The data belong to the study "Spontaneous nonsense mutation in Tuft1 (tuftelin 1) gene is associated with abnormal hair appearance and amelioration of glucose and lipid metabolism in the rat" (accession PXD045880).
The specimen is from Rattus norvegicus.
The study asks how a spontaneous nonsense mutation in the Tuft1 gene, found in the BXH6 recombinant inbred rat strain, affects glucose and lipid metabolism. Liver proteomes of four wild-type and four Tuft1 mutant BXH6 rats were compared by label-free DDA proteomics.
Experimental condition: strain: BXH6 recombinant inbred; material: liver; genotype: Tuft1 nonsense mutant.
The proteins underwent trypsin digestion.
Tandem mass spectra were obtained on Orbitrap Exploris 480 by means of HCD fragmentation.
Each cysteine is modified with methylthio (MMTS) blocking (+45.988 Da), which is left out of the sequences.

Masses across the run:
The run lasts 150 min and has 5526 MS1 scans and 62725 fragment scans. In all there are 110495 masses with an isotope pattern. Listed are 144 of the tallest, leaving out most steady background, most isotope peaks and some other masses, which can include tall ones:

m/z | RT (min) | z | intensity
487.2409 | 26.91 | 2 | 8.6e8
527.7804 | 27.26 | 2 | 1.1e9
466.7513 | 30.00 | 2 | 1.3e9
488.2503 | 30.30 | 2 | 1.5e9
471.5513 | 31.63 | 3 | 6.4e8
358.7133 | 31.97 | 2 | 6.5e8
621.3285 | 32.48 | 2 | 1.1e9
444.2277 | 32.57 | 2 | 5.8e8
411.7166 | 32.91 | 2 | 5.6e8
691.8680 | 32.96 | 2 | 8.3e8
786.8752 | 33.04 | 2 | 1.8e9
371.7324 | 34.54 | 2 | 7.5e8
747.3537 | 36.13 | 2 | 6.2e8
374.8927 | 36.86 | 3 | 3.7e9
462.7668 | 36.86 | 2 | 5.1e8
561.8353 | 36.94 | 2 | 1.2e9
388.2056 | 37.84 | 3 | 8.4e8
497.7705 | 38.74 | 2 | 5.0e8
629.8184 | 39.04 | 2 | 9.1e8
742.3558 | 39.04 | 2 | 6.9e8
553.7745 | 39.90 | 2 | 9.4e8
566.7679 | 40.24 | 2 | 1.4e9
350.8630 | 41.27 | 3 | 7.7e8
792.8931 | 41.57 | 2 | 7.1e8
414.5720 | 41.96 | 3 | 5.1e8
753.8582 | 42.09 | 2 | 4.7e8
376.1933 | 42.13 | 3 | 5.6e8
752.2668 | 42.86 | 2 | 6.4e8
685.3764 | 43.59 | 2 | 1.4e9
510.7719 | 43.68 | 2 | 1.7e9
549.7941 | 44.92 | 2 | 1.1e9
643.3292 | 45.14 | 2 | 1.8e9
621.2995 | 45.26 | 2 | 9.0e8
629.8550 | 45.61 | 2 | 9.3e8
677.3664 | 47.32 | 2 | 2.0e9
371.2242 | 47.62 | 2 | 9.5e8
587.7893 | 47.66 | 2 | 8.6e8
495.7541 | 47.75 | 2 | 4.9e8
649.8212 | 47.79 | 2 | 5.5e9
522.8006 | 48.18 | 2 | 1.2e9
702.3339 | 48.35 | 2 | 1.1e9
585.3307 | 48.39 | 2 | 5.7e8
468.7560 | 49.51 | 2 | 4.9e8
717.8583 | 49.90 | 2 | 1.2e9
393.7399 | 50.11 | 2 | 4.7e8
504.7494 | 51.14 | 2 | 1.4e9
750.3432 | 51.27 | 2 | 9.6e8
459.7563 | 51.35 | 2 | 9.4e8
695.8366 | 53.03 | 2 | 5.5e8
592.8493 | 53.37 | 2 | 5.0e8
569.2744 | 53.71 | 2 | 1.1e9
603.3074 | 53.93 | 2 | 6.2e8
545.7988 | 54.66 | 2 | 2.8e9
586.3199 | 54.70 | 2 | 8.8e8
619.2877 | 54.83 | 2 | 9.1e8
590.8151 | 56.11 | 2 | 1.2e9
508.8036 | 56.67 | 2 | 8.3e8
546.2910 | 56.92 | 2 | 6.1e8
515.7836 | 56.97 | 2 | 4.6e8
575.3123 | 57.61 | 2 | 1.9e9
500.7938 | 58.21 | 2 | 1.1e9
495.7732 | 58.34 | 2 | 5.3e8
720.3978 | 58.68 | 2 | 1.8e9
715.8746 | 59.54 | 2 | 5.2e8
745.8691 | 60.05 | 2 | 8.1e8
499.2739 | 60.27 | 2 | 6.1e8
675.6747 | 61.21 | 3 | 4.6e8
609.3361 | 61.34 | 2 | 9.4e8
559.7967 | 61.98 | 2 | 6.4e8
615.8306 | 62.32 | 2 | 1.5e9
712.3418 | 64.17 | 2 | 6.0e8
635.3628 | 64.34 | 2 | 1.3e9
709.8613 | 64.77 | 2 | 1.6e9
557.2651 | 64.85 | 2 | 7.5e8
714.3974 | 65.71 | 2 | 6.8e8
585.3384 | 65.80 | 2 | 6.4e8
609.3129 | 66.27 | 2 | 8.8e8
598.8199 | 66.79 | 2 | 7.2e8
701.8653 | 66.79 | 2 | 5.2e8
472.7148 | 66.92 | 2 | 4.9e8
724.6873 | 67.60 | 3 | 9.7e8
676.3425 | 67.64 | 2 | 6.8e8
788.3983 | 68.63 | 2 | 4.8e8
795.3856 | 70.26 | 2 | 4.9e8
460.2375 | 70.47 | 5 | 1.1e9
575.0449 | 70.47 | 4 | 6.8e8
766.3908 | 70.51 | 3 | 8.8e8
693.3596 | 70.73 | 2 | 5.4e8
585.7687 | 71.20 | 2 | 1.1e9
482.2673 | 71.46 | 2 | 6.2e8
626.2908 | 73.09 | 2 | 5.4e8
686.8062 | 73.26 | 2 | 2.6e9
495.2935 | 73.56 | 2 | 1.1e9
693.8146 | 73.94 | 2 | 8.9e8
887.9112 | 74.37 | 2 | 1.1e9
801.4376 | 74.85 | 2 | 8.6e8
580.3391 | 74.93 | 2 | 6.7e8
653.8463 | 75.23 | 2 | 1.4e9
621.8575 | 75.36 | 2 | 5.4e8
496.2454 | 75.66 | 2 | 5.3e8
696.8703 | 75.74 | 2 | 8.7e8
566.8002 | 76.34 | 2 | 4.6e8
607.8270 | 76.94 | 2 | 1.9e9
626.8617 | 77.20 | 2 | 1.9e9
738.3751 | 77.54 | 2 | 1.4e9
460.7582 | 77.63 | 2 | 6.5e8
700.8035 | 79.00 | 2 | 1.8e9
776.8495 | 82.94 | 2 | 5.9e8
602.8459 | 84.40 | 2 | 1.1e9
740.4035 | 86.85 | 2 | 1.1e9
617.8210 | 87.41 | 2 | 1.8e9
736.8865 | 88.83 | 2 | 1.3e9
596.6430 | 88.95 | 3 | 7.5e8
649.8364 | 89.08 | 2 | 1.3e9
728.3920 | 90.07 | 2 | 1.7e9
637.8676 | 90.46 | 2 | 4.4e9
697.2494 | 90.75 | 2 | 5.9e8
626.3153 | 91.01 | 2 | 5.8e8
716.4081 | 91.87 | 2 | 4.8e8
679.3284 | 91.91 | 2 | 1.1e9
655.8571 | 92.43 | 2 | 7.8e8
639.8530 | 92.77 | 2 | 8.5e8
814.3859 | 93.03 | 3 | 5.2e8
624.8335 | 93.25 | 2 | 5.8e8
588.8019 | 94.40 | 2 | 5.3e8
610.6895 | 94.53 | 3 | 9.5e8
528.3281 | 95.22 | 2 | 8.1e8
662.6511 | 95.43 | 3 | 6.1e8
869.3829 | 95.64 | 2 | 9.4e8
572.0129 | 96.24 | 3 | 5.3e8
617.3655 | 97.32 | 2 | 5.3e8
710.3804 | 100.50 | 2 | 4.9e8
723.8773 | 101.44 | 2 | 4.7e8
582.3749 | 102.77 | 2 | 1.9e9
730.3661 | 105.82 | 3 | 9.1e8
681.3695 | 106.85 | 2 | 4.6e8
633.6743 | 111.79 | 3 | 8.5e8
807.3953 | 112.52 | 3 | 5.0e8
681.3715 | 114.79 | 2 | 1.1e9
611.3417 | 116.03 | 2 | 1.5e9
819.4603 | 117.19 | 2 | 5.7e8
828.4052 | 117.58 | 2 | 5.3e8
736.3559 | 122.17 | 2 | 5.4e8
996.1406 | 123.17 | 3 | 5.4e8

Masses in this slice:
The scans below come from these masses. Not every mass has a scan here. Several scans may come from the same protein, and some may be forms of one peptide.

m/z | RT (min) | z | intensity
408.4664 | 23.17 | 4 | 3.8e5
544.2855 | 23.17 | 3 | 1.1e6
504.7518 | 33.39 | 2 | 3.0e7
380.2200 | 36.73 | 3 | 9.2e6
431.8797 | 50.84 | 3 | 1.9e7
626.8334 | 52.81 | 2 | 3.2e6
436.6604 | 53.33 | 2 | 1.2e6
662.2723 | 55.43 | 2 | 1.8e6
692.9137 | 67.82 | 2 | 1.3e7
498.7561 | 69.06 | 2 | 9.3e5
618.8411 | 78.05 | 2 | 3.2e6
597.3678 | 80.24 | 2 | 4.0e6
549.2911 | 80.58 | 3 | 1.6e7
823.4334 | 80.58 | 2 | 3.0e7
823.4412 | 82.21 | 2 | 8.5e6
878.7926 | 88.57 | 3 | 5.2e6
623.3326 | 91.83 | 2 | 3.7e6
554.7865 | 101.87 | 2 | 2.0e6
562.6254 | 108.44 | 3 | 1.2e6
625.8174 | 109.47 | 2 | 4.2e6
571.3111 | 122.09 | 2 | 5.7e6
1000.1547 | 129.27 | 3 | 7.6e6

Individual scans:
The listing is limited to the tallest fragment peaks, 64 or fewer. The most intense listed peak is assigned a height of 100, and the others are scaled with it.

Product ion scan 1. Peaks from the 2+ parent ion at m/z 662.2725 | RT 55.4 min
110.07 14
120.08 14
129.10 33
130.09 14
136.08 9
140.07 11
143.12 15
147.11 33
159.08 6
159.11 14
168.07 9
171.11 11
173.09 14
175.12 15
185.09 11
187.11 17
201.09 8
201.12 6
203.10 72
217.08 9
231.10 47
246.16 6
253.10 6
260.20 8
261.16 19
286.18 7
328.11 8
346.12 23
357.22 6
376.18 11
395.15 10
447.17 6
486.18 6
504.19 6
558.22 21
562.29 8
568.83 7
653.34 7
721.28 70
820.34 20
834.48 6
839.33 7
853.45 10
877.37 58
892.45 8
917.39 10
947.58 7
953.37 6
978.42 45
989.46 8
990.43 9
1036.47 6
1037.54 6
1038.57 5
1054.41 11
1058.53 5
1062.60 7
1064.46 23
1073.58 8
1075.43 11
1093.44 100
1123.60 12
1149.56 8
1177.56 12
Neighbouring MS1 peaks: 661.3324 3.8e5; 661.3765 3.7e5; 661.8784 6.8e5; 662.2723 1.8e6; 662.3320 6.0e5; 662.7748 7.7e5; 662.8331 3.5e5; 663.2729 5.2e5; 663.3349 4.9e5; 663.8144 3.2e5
Fragment assignments: 175.12 y(1) +R; 246.16 y(2) +A; 395.15 y(3) +C; 558.22 y(4) +Y; 721.28 y(5) +Y; 820.34 y(6) +V; 877.37 y(7) +G; 978.42 y(8) +T; 1093.44 y(9) +D; 231.10 b(2) +TE; 346.12 b(3) +D; 447.17 b(4) +T; 504.19 b(5) +G; 1075.43 y(9)-18; 328.11 b(3)-18; 486.18 b(5)-18; 203.10 a(2); 159.08 int TG; 217.08 int DT; 136.08 imm. Y
Candidate sequences:
#1 TEDTGVYYCAR (high)

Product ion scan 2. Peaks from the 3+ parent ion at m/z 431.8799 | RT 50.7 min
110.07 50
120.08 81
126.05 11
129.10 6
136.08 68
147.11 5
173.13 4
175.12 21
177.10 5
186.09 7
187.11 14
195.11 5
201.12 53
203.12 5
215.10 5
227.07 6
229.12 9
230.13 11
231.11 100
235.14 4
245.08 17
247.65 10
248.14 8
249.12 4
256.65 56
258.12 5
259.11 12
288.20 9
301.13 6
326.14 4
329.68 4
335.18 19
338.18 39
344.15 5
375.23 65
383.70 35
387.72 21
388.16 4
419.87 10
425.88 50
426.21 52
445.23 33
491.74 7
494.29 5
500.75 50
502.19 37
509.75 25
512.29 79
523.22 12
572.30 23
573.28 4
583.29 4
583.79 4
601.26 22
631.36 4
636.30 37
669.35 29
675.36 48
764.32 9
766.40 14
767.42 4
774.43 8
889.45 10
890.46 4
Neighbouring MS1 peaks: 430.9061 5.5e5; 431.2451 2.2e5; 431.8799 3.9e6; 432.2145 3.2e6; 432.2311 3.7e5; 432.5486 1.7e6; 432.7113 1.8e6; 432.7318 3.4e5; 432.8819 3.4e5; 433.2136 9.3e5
Fragment assignments: 175.12 y(1) +R; 288.20 y(2) +L; 375.23 y(3) +S; 512.29 y(4) +H; 256.65 y(4)(2+); 675.36 y(5) +Y; 338.18 y(5)(2+); 774.43 y(6) +V; 387.72 y(6)(2+); 889.45 y(7) +D; 445.23 y(7)(2+); 509.75 y(8)(2+) +E; 583.29 y(9)(2+) +F; 494.29 y(4)-18; 247.65 y(4)-18(2+); 500.75 y(8)-18(2+); 258.12 b(2)-18; 259.11 b(2)-17; 502.19 b(4)-18; 601.26 b(5)-18; 764.32 b(6)-18; 248.14 a(2); 425.88 prec-18(3+); 173.13 int SL-28; 187.11 int DV-28; 201.12 int SL; 215.10 int DV; 227.07 int ED-18; 245.08 int ED; 301.13 int YH; 326.14 int EDV-18; 344.15 int EDV; 110.07 imm. H; 120.08 imm. F; 136.08 imm. Y; 426.21 prec-18(3+)+i; 583.79 y(9)(2+)+i
Candidate sequences:
#1 QFEDVYHSLR (high)

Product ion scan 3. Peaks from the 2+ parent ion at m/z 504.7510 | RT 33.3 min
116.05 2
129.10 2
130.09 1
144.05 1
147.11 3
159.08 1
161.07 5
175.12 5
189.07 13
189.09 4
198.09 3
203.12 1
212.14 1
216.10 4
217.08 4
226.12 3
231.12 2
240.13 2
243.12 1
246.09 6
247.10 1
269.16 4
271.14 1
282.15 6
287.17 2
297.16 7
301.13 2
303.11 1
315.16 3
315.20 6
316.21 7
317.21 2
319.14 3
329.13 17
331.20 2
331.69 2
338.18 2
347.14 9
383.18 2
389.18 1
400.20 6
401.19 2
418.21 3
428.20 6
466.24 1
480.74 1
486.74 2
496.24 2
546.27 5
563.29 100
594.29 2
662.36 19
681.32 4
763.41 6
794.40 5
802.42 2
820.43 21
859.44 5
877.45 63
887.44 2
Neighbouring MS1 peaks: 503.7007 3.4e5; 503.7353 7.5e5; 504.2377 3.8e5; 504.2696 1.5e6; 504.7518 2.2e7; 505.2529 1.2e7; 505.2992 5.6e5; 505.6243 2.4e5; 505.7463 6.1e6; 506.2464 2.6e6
Fragment assignments: 175.12 y(1) +R; 338.18 y(2) +Y; 466.24 y(3) +Q; 563.29 y(4) +P; 282.15 y(4)(2+); 662.36 y(5) +V; 331.69 y(5)(2+); 763.41 y(6) +T; 820.43 y(7) +G; 877.45 y(8) +G; 189.07 b(2) +MG; 246.09 b(3) +G; 347.14 b(4) +T; 546.27 y(4)-17; 802.42 y(7)-18; 859.44 y(8)-18; 329.13 b(4)-18; 428.20 b(5)-18; 161.07 a(2); 319.14 a(4); 159.08 int GT; 198.09 int GGT-18; 216.10 int GGT; 226.12 int PQ; 315.16 int GGTV; 389.18 int PQY
Candidate sequences:
#1 MGGTVPQYR (high)

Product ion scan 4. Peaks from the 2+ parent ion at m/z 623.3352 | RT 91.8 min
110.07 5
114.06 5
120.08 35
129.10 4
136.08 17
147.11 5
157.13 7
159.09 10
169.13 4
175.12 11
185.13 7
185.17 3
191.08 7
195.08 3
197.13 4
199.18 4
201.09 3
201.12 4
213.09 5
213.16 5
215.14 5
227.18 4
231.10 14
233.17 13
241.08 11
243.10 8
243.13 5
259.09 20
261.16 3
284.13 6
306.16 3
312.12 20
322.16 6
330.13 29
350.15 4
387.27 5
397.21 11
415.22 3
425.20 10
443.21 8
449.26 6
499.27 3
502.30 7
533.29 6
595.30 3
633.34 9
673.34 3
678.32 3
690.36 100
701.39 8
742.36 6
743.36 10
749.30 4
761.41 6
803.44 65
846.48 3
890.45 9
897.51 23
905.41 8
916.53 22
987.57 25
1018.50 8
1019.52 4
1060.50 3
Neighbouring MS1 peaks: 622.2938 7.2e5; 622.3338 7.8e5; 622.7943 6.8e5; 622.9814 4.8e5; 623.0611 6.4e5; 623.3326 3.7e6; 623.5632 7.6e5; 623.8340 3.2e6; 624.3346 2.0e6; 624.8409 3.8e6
Fragment assignments: 175.12 y(1) +R; 387.27 y(3) +LV; 502.30 y(4) +D; 633.34 y(5) +M; 690.36 y(6) +G; 803.44 y(7) +L; 916.53 y(8) +L; 987.57 y(9) +A; 259.09 b(2) +EE; 330.13 b(3) +A; 443.21 b(4) +L; 673.34 y(6)-17; 241.08 b(2)-18; 312.12 b(3)-18; 425.20 b(4)-18; 231.10 a(2); 415.22 a(4); 157.13 int AL-28; 185.13 int AL; 185.17 int LV-28; 199.18 int LL-28; 201.09 int EA; 213.16 int LV; 227.18 int LL
Candidate sequences:
#1 EEALLGMDLVR (fairly high)

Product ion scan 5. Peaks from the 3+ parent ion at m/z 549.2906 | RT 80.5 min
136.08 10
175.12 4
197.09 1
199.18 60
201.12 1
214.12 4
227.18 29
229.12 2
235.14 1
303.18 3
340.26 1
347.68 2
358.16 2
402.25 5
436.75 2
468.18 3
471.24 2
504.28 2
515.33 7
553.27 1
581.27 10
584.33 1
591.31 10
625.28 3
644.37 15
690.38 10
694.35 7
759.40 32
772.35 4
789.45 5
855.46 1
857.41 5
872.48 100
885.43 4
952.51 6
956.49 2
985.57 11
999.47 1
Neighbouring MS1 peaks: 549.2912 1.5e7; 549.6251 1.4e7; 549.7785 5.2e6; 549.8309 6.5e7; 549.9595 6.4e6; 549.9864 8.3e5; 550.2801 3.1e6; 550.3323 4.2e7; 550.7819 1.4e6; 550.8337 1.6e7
Fragment assignments: 175.12 y(1) +R; 504.28 y(4) +ETV; 591.31 y(5) +S; 690.38 y(6) +V; 789.45 y(7) +V; 952.51 y(8) +Y; 468.18 b(4); 581.27 b(5) +I; 694.35 b(6) +L; 347.68 b(6)(2+); 857.41 b(7) +Y; 956.49 b(8) +V; 553.27 a(5); 136.08 imm. Y
Candidate sequences:
#1 HSENILYVVSETVR (high)
Probably co-isolated: IILDELVQR (2+, m/z 549.83): 227.18 b(2); 303.18 y(2); 340.26 b(3); 402.25 y(3); 515.33 y(4); 584.33 b(5); 644.37 y(5); 759.40 y(6); 872.48 y(7); 985.57 y(8)

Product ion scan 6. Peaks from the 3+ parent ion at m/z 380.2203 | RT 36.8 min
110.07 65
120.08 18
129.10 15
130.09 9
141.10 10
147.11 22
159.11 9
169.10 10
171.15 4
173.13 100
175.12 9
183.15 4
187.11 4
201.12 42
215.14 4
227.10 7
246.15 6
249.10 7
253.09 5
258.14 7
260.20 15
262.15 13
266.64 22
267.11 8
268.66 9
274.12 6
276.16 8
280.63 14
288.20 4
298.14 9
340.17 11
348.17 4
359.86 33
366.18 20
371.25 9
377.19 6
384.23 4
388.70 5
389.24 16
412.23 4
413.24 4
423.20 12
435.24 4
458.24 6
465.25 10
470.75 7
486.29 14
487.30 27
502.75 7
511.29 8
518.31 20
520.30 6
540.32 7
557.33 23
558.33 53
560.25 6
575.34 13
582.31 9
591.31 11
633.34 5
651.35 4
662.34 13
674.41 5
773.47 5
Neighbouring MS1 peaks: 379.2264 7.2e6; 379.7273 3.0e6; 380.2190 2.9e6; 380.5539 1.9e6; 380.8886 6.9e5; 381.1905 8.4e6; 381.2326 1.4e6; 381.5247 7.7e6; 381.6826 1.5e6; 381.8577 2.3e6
Fragment assignments: 147.11 y(1) +K; 276.16 y(2) +E; 389.24 y(3) +L; 575.34 y(5) +SV; 674.41 y(6) +V; 773.47 y(7) +V; 366.18 b(3) +VEH; 465.25 b(4) +V; 651.35 b(6) +VS; 129.10 y(1)-18; 130.09 y(1)-17; 258.14 y(2)-18; 557.33 y(5)-18; 511.29 y(9)-18(2+); 348.17 b(3)-18; 633.34 b(6)-18; 201.12 a(2); 110.07 imm. H
Candidate sequences:
#1 VEHVVSVLEK (high)

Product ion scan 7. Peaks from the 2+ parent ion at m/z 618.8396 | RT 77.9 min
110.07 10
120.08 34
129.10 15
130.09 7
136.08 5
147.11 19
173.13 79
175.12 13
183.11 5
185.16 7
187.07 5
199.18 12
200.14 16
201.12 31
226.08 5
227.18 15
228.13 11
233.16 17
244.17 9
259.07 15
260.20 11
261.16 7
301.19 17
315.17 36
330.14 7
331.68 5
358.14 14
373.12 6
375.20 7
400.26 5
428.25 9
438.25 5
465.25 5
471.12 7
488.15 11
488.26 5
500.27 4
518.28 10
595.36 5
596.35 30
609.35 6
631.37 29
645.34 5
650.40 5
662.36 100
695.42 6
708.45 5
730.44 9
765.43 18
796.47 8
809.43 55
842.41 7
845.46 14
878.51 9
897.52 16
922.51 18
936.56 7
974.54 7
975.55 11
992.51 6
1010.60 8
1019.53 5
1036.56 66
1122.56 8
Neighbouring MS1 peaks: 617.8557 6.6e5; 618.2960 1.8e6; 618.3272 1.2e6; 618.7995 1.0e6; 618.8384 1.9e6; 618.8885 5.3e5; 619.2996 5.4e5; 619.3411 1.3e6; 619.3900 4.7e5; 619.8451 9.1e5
Fragment assignments: 175.12 y(1) +R; 662.36 y(5); 331.68 y(5)(2+); 809.43 y(6) +F; 922.51 y(7) +L; 1036.56 y(8) +N; 201.12 b(2) +TV; 315.17 b(3) +N; 428.25 b(4) +L; 645.34 y(5)-17; 1019.53 y(8)-17; 183.11 b(2)-18; 173.13 a(2); 400.26 a(4); 200.14 int NL-28; 228.13 int NL; 233.16 int LF-28; 261.16 int LF; 375.20 int NLF; 120.08 imm. F; 136.08 imm. Y
Candidate sequences:
#1 TVNLFPQYVR (high)

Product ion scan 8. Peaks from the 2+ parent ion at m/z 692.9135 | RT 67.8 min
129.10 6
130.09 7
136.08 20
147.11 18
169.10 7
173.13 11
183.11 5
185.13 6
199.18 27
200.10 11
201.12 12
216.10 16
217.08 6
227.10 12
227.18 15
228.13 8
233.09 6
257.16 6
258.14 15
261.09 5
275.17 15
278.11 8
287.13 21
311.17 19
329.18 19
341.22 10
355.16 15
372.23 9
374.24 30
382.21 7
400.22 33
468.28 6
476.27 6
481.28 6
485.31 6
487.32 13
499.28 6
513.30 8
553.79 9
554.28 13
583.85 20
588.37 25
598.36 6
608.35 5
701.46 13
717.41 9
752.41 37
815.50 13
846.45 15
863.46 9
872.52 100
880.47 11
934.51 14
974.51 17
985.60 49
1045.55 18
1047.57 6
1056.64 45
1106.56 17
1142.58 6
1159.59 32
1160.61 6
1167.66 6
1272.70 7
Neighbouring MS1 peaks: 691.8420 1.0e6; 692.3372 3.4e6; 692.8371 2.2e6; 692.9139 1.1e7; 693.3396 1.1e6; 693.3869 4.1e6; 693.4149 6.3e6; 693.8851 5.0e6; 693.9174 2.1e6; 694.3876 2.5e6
Fragment assignments: 147.11 y(1) +K; 275.17 y(2) +Q; 374.24 y(3) +V; 487.32 y(4) +I; 588.37 y(5) +T; 701.46 y(6) +I; 815.50 y(7) +N; 872.52 y(8) +G; 985.60 y(9) +L; 1056.64 y(10) +A; 201.12 b(2) +LS; 329.18 b(3) +Q; 400.22 b(4) +A; 513.30 b(5) +L; 129.10 y(1)-18; 130.09 y(1)-17; 257.16 y(2)-18; 258.14 y(2)-17; 1167.66 y(11)-17; 583.85 y(11)-18(2+); 183.11 b(2)-18; 311.17 b(3)-18; 382.21 b(4)-18; 173.13 a(2); 372.23 a(4); 485.31 a(5); 185.13 int AL; 200.10 int QA; 216.10 int SQ; 228.13 int NI; 287.13 int SQA
Candidate sequences:
#1 LSQALGNITIVQK (high)
Probably co-isolated: ILNAQELQSEIK (2+, m/z 693.39): 227.18 b(2); 341.22 b(3); 476.27 y(4); 717.41 y(6); 846.45 y(7); 974.51 y(8); 1045.55 y(9); 1159.59 y(10)

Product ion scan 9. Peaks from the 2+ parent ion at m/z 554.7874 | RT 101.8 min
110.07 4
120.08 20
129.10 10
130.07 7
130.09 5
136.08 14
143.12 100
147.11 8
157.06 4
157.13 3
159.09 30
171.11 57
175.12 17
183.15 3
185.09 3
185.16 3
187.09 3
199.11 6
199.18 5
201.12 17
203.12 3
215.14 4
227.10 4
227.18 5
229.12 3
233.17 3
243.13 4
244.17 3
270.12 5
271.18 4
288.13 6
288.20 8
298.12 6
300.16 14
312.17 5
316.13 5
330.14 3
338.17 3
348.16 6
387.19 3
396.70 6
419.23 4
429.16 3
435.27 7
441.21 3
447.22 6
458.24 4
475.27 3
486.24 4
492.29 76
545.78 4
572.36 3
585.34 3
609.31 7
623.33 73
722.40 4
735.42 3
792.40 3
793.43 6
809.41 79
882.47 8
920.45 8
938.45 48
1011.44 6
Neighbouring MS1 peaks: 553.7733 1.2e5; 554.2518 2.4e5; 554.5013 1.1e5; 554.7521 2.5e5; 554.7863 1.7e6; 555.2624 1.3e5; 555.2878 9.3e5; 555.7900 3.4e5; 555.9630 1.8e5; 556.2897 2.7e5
Fragment assignments: 175.12 y(1) +R; 288.20 y(2) +I; 435.27 y(3) +F; 492.29 y(4) +G; 623.33 y(5) +M; 312.17 y(5)(2+); 809.41 y(6) +W; 938.45 y(7) +E; 171.11 b(2) +GL; 300.16 b(3) +E; 486.24 b(4) +W; 271.18 y(2)-17; 475.27 y(4)-17; 396.70 y(6)-17(2+); 920.45 y(7)-18; 143.12 a(2); 458.24 a(4); 545.78 prec-18(2+); 215.14 int LE-28; 243.13 int LE; 288.13 int EW-28; 298.12 int EW-18; 316.13 int EW; 120.08 imm. F; 159.09 imm. W
Candidate sequences:
#1 GLEWMGFIR (high)

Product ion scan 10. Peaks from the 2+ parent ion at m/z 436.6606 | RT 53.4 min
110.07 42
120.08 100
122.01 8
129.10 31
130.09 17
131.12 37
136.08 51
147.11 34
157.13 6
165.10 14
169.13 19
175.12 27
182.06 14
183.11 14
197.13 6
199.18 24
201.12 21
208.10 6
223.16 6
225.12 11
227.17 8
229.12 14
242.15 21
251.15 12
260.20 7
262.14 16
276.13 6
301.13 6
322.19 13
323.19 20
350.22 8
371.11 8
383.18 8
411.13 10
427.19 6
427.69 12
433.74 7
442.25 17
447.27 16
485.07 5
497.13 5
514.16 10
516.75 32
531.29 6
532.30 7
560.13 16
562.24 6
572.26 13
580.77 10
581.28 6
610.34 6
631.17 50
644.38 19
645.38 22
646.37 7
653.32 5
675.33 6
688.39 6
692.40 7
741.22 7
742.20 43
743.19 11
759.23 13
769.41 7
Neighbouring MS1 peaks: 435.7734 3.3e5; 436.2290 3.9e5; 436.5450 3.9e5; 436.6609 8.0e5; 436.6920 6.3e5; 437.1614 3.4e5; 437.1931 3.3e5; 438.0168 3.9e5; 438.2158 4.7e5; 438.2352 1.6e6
Fragment assignments: 147.11 y(1) +K; 262.14 y(2) +D; 411.13 y(3) +C; 560.13 y(4) +C; 631.17 y(5) +A; 759.23 y(6) +Q; 242.15 b(2) +LQ; 129.10 y(1)-18; 130.09 y(1)-17; 741.22 y(6)-18; 742.20 y(6)-17; 371.11 y(6)-18(2+); 225.12 b(2)-17; 485.07 int ACCD
Candidate sequences:
#1 LQACCDK (fairly high)

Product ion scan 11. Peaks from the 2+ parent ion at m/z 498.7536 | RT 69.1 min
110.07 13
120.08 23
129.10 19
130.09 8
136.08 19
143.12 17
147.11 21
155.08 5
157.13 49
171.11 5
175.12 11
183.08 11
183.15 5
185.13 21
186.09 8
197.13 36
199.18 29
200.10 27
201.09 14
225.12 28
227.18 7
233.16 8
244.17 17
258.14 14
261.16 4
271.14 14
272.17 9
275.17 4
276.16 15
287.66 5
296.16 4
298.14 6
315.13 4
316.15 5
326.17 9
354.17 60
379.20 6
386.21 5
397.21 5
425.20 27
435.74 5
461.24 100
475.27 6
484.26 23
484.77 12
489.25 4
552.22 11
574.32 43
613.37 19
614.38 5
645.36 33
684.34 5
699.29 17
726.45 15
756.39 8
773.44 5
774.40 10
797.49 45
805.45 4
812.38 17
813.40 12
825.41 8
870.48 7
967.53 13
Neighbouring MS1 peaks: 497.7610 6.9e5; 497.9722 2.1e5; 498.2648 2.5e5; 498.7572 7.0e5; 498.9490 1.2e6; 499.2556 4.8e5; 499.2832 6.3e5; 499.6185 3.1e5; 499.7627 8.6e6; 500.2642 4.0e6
Fragment assignments: 147.11 y(1) +K; 275.17 y(2) +Q; 552.22 y(4) +CQ; 699.29 y(5) +F; 812.38 y(6) +L; 185.13 b(2) +AI; 129.10 y(1)-18; 130.09 y(1)-17; 258.14 y(2)-17; 386.21 y(3)-17; 157.13 a(2); 120.08 imm. F
Candidate sequences:
#1 AILFCQQK (high)

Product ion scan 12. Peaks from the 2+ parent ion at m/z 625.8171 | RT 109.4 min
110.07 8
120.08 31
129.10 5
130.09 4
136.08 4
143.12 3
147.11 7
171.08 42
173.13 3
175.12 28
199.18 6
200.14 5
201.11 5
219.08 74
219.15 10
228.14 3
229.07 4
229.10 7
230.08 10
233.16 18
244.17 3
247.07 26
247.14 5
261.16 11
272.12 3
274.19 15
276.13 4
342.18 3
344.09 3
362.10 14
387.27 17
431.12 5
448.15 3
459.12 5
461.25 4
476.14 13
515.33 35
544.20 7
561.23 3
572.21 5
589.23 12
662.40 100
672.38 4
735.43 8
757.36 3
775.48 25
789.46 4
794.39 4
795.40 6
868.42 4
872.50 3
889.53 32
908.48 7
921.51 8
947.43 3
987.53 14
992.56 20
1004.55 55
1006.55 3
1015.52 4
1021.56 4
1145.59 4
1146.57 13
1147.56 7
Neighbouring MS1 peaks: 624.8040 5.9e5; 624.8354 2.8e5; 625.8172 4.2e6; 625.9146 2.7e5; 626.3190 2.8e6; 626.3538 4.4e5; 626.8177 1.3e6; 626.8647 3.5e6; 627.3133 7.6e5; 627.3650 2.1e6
Fragment assignments: 175.12 y(1) +R; 274.19 y(2) +V; 387.27 y(3) +L; 515.33 y(4) +Q; 662.40 y(5) +F; 775.48 y(6) +L; 889.53 y(7) +N; 1004.55 y(8) +D; 247.07 b(2) +DM; 362.10 b(3) +D; 476.14 b(4) +N; 589.23 b(5) +L; 872.50 y(7)-17; 987.53 y(8)-17; 229.07 b(2)-18; 344.09 b(3)-18; 459.12 b(4)-17; 572.21 b(5)-17; 219.08 a(2); 448.15 a(4); 561.23 a(5); 200.14 int NL-28; 228.14 int NL; 230.08 int DN; 233.16 int LF-28; 261.16 int LF; 276.13 int FQ; 120.08 imm. F
Candidate sequences:
#1 DMDNLFQLVR (high)

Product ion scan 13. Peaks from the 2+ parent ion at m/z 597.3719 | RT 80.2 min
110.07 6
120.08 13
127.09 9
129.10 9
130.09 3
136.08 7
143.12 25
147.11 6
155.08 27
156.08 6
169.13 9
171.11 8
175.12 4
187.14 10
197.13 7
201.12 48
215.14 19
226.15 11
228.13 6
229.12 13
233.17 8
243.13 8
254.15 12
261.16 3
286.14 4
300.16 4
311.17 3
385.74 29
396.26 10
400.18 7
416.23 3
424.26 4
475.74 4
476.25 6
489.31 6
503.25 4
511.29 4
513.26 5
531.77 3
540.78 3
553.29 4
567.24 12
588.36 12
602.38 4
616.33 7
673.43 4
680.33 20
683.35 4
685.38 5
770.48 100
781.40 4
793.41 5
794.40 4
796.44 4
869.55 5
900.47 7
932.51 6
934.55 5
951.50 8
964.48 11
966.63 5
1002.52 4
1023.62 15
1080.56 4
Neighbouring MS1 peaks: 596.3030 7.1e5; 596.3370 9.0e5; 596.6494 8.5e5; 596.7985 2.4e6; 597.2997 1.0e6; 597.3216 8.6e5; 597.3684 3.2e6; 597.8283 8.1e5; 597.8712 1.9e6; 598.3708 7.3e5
Fragment assignments: 147.11 y(1) +K; 489.31 y(5); 602.38 y(6) +I; 673.43 y(7) +A; 770.48 y(8) +P; 385.74 y(8)(2+); 869.55 y(9) +V; 1023.62 y(11) +GP; 171.11 b(2) +GI; 228.13 b(3) +G; 424.26 b(5) +PV; 934.55 b(11); 129.10 y(1)-18; 130.09 y(1)-17; 143.12 a(2); 396.26 a(5); 588.36 prec-18(2+); 254.15 int GPV; 511.29 int PAITGA
Candidate sequences:
#1 GIGPVPAITGALK (fairly high)
Probably co-isolated: DIGNIISDAM(ox)K (2+, m/z 596.80): 229.12 b(2); 286.14 b(3); 400.18 b(4); 567.24 y(5); 680.33 y(6); 793.41 y(7); 964.48 y(9)

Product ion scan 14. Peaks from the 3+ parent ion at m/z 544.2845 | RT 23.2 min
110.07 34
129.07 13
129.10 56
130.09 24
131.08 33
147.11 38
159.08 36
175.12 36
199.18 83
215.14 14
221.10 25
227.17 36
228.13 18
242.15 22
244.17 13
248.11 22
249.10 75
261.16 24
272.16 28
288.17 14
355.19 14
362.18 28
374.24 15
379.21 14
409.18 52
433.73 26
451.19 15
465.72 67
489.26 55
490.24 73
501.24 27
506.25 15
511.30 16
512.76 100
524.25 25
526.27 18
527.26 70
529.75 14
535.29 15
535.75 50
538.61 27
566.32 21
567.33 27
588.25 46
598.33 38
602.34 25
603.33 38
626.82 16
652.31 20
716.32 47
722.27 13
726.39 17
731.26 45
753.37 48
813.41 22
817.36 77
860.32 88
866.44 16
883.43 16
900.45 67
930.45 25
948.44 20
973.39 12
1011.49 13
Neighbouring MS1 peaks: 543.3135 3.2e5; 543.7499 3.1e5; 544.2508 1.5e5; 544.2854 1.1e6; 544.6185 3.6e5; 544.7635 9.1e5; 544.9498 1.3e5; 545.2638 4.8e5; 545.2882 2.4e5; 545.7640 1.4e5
Fragment assignments: 147.11 y(1) +K; 261.16 y(2) +N; 131.08 y(2)(2+); 374.24 y(3) +L; 511.30 y(4) +H; 598.33 y(5) +S; 726.39 y(6) +Q; 813.41 y(7) +S; 900.45 y(8) +S; 249.10 b(2) +(pyro)-QH; 362.18 b(3) +L; 490.24 b(4) +Q; 603.33 b(5) +I; 129.10 y(1)-18; 130.09 y(1)-17; 883.43 y(8)-17; 1011.49 y(9)-17; 506.25 y(9)-17(2+); 626.82 y(11)-17(2+); 221.10 a(2); 538.61 prec-17(3+); 379.21 int HLQ; 110.07 imm. H
Candidate sequences:
#1 (pyro)-QHLQIQSSQSHLNK (high)
Probably co-isolated: SALTQHM(ox)ER (2+, m/z 544.76): 159.08 b(2); 175.12 y(1); 272.16 b(3); 451.19 y(3); 588.25 y(4); 716.32 y(5); 817.36 y(6); 930.45 y(7)

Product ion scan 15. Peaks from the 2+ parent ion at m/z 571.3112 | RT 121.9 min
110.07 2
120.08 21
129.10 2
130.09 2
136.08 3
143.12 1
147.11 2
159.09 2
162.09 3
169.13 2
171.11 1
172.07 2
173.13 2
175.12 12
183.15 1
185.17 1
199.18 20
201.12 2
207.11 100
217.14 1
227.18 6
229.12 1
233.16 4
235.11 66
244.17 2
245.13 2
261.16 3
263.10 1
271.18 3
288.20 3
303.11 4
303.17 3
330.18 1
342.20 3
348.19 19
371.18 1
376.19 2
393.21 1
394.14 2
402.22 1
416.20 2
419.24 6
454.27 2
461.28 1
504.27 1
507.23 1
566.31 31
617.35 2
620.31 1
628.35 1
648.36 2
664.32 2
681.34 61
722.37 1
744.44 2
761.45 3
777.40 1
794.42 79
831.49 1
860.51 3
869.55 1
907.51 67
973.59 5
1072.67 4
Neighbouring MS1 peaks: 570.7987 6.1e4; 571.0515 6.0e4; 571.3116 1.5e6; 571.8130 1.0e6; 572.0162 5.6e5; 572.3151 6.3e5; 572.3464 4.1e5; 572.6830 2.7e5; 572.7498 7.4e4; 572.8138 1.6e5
Fragment assignments: 175.12 y(1) +R; 288.20 y(2) +L; 419.24 y(3) +M; 566.31 y(4) +F; 681.34 y(5) +D; 794.42 y(6) +L; 907.51 y(7) +I; 235.11 b(2) +SF; 348.19 b(3) +I; 461.28 b(4) +L; 271.18 y(2)-17; 402.22 y(3)-17; 330.18 b(3)-18; 207.11 a(2); 199.18 int IL-28; 201.12 int LD-28; 217.14 int ML-28; 227.18 int IL; 229.12 int LD; 233.16 int FI-28; 245.13 int ML; 261.16 int FI; 263.10 int DF; 342.20 int ILD; 376.19 int LDF; 394.14 int DFM; 507.23 int LDFM; 120.08 imm. F
Candidate sequences:
#1 SFILDFMLR (low)
#2 SFLLDFMLR (low)
The sequence fits with Ile and with Leu.

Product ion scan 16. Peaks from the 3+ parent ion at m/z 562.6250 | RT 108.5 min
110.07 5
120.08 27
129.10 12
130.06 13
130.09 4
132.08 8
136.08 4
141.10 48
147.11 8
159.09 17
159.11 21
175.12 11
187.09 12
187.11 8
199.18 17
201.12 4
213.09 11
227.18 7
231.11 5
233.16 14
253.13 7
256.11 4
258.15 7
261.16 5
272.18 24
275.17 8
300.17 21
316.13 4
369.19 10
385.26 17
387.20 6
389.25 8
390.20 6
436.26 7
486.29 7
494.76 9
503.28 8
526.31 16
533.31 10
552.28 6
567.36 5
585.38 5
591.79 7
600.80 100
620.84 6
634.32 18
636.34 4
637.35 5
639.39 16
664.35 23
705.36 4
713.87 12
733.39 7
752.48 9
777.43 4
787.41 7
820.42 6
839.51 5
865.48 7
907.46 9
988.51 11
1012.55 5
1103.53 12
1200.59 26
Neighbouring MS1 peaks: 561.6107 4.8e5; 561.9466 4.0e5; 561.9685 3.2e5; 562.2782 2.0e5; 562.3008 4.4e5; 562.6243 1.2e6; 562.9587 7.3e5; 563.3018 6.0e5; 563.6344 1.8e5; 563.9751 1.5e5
Fragment assignments: 175.12 y(1) +R; 389.25 y(3) +TL; 526.31 y(4) +H; 639.39 y(5) +L; 752.48 y(6) +L; 839.51 y(7) +S; 988.51 y(8) +C; 494.76 y(8)(2+); 1103.53 y(9) +D; 1200.59 y(10) +P; 600.80 y(10)(2+); 300.17 b(2) +LW; 387.20 b(3) +S; 591.79 y(10)-18(2+); 369.19 b(3)-18; 272.18 a(2); 159.11 int SV-28; 187.11 int SV; 199.18 int LL-28; 201.12 int SL; 213.09 int PD; 227.18 int LL; 110.07 imm. H; 159.09 imm. W
Candidate sequences:
#1 LWSVPDCSLLHTLR (high)

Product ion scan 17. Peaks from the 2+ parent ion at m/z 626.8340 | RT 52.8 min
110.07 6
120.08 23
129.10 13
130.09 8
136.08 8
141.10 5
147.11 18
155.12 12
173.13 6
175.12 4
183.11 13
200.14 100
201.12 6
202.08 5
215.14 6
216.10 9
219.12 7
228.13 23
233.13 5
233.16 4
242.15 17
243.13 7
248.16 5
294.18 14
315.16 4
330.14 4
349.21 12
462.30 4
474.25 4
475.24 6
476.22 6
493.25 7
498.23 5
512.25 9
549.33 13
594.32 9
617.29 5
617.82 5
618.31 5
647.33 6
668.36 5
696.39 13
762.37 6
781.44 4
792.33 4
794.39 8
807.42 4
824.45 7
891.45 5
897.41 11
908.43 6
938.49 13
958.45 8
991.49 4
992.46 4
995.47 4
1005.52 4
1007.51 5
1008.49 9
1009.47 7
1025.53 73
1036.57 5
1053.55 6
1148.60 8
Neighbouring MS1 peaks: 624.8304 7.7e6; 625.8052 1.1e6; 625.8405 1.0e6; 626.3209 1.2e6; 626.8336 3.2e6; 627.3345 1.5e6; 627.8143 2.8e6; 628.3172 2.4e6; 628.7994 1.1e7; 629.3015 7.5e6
Fragment assignments: 147.11 y(1) +K; 248.16 y(2) +T; 349.21 y(3) +T; 462.30 y(4) +I; 549.33 y(5) +S; 696.39 y(6) +F; 824.45 y(7) +Q; 938.49 y(8) +N; 1025.53 y(9) +S; 228.13 b(2) +NI; 315.16 b(3) +S; 129.10 y(1)-18; 130.09 y(1)-17; 807.42 y(7)-17; 1007.51 y(9)-18; 1008.49 y(9)-17; 200.14 a(2); 618.31 prec-17(2+); 173.13 int IS-28; 183.11 int IS-18; 201.12 int IS; 202.08 int SN; 215.14 int IT; 330.14 int SNQ; 120.08 imm. F
Candidate sequences:
#1 NISNQFSITTK (high)
Probably co-isolated: QHLNPGFNSQL (2+, m/z 627.82): 493.25 b(4); 647.33 b(6); 794.39 b(7); 908.43 b(8); 995.47 b(9)

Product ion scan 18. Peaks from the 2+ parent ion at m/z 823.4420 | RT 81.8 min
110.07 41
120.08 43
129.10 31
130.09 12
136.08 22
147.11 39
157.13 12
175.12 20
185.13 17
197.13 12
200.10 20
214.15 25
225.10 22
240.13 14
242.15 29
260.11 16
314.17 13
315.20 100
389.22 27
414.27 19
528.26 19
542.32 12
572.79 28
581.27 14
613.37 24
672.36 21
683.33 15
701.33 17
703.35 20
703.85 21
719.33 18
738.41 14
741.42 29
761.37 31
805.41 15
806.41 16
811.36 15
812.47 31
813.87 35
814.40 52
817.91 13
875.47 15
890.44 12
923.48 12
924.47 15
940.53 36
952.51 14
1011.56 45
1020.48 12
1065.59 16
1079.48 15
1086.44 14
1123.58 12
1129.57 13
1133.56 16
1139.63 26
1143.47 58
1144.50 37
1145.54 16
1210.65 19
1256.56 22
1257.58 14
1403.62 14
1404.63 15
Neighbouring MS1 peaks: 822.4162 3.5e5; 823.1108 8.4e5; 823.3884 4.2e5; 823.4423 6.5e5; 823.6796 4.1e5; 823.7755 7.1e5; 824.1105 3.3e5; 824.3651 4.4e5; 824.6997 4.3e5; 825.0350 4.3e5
The same neutral mass as scan 5, at another charge. Shared peaks include scan 5's b(5), y(1) and y(8).
Fragment assignments: 175.12 y(1) +R; 952.51 y(8); 1065.59 y(9) +L; 225.10 b(2) +HS; 581.27 b(5) +ENI; 110.07 imm. H; 136.08 imm. Y
Candidate sequences:
#1 HSENILYVVSETVR (fairly high)

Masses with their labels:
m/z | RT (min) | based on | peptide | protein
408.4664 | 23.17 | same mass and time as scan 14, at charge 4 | (pyro)-QHLQIQSSQSHLNK | Glyat
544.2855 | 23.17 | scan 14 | (pyro)-QHLQIQSSQSHLNK | Glyat
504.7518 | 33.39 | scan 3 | MGGTVPQYR | Glyat
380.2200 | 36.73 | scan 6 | VEHVVSVLEK | Uggt1
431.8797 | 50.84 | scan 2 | QFEDVYHSLR | Aadac
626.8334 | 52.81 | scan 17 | NISNQFSITTK | Scrn3
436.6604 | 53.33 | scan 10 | LQACCDK | -
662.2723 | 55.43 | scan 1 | TEDTGVYYCAR | Ig-like domain-containing protein (A0ABK0LDU0)
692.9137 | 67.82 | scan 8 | LSQALGNITIVQK | Naxd
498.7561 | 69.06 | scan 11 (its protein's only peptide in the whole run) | AILFCQQK | Osgepl1 (rests on one peptide)
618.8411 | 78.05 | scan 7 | TVNLFPQYVR | Scrn3
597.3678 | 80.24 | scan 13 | GIGPVPAITGALK | Acaa2
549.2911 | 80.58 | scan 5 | HSENILYVVSETVR | Glyat
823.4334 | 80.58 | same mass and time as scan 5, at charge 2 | HSENILYVVSETVR | Glyat
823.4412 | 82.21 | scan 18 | HSENILYVVSETVR | Glyat
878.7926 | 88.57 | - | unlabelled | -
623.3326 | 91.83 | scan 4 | EEALLGMDLVR | Scrn3
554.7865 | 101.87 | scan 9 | GLEWMGFIR | Ig-like domain-containing protein (A0ABK0LDU0)
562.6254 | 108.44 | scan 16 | LWSVPDCSLLHTLR | Prpf4
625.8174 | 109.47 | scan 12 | DMDNLFQLVR | Naxd
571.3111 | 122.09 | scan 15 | SFILDFMLR (I or L uncertain) | Atl3
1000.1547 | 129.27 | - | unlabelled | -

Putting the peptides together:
- Scans 1 and 9: 2 peptides of Ig-like domain-containing protein (A0ABK0LDU0). These scans cover residues 63-71 and 106-116 of its 215 residues.
- Scans 3, 5, 14 and 18: 3 peptides of Glycine N-acyltransferase (Glyat, Q5PQT3). These scans cover residues 100-113, 128-141 and 230-238 of its 296 residues.
- Scans 4, 7 and 17: 3 peptides of Secernin 3 (Scrn3, A0A0G2K189). These scans cover residues 104-114, 183-193 and 397-406 of its 418 residues.
- Scans 8 and 12: 2 peptides of ATP-dependent (S)-NAD(P)H-hydrate dehydratase (Naxd, D4AAT7). These scans cover residues 45-54 and 230-242 of its 343 residues.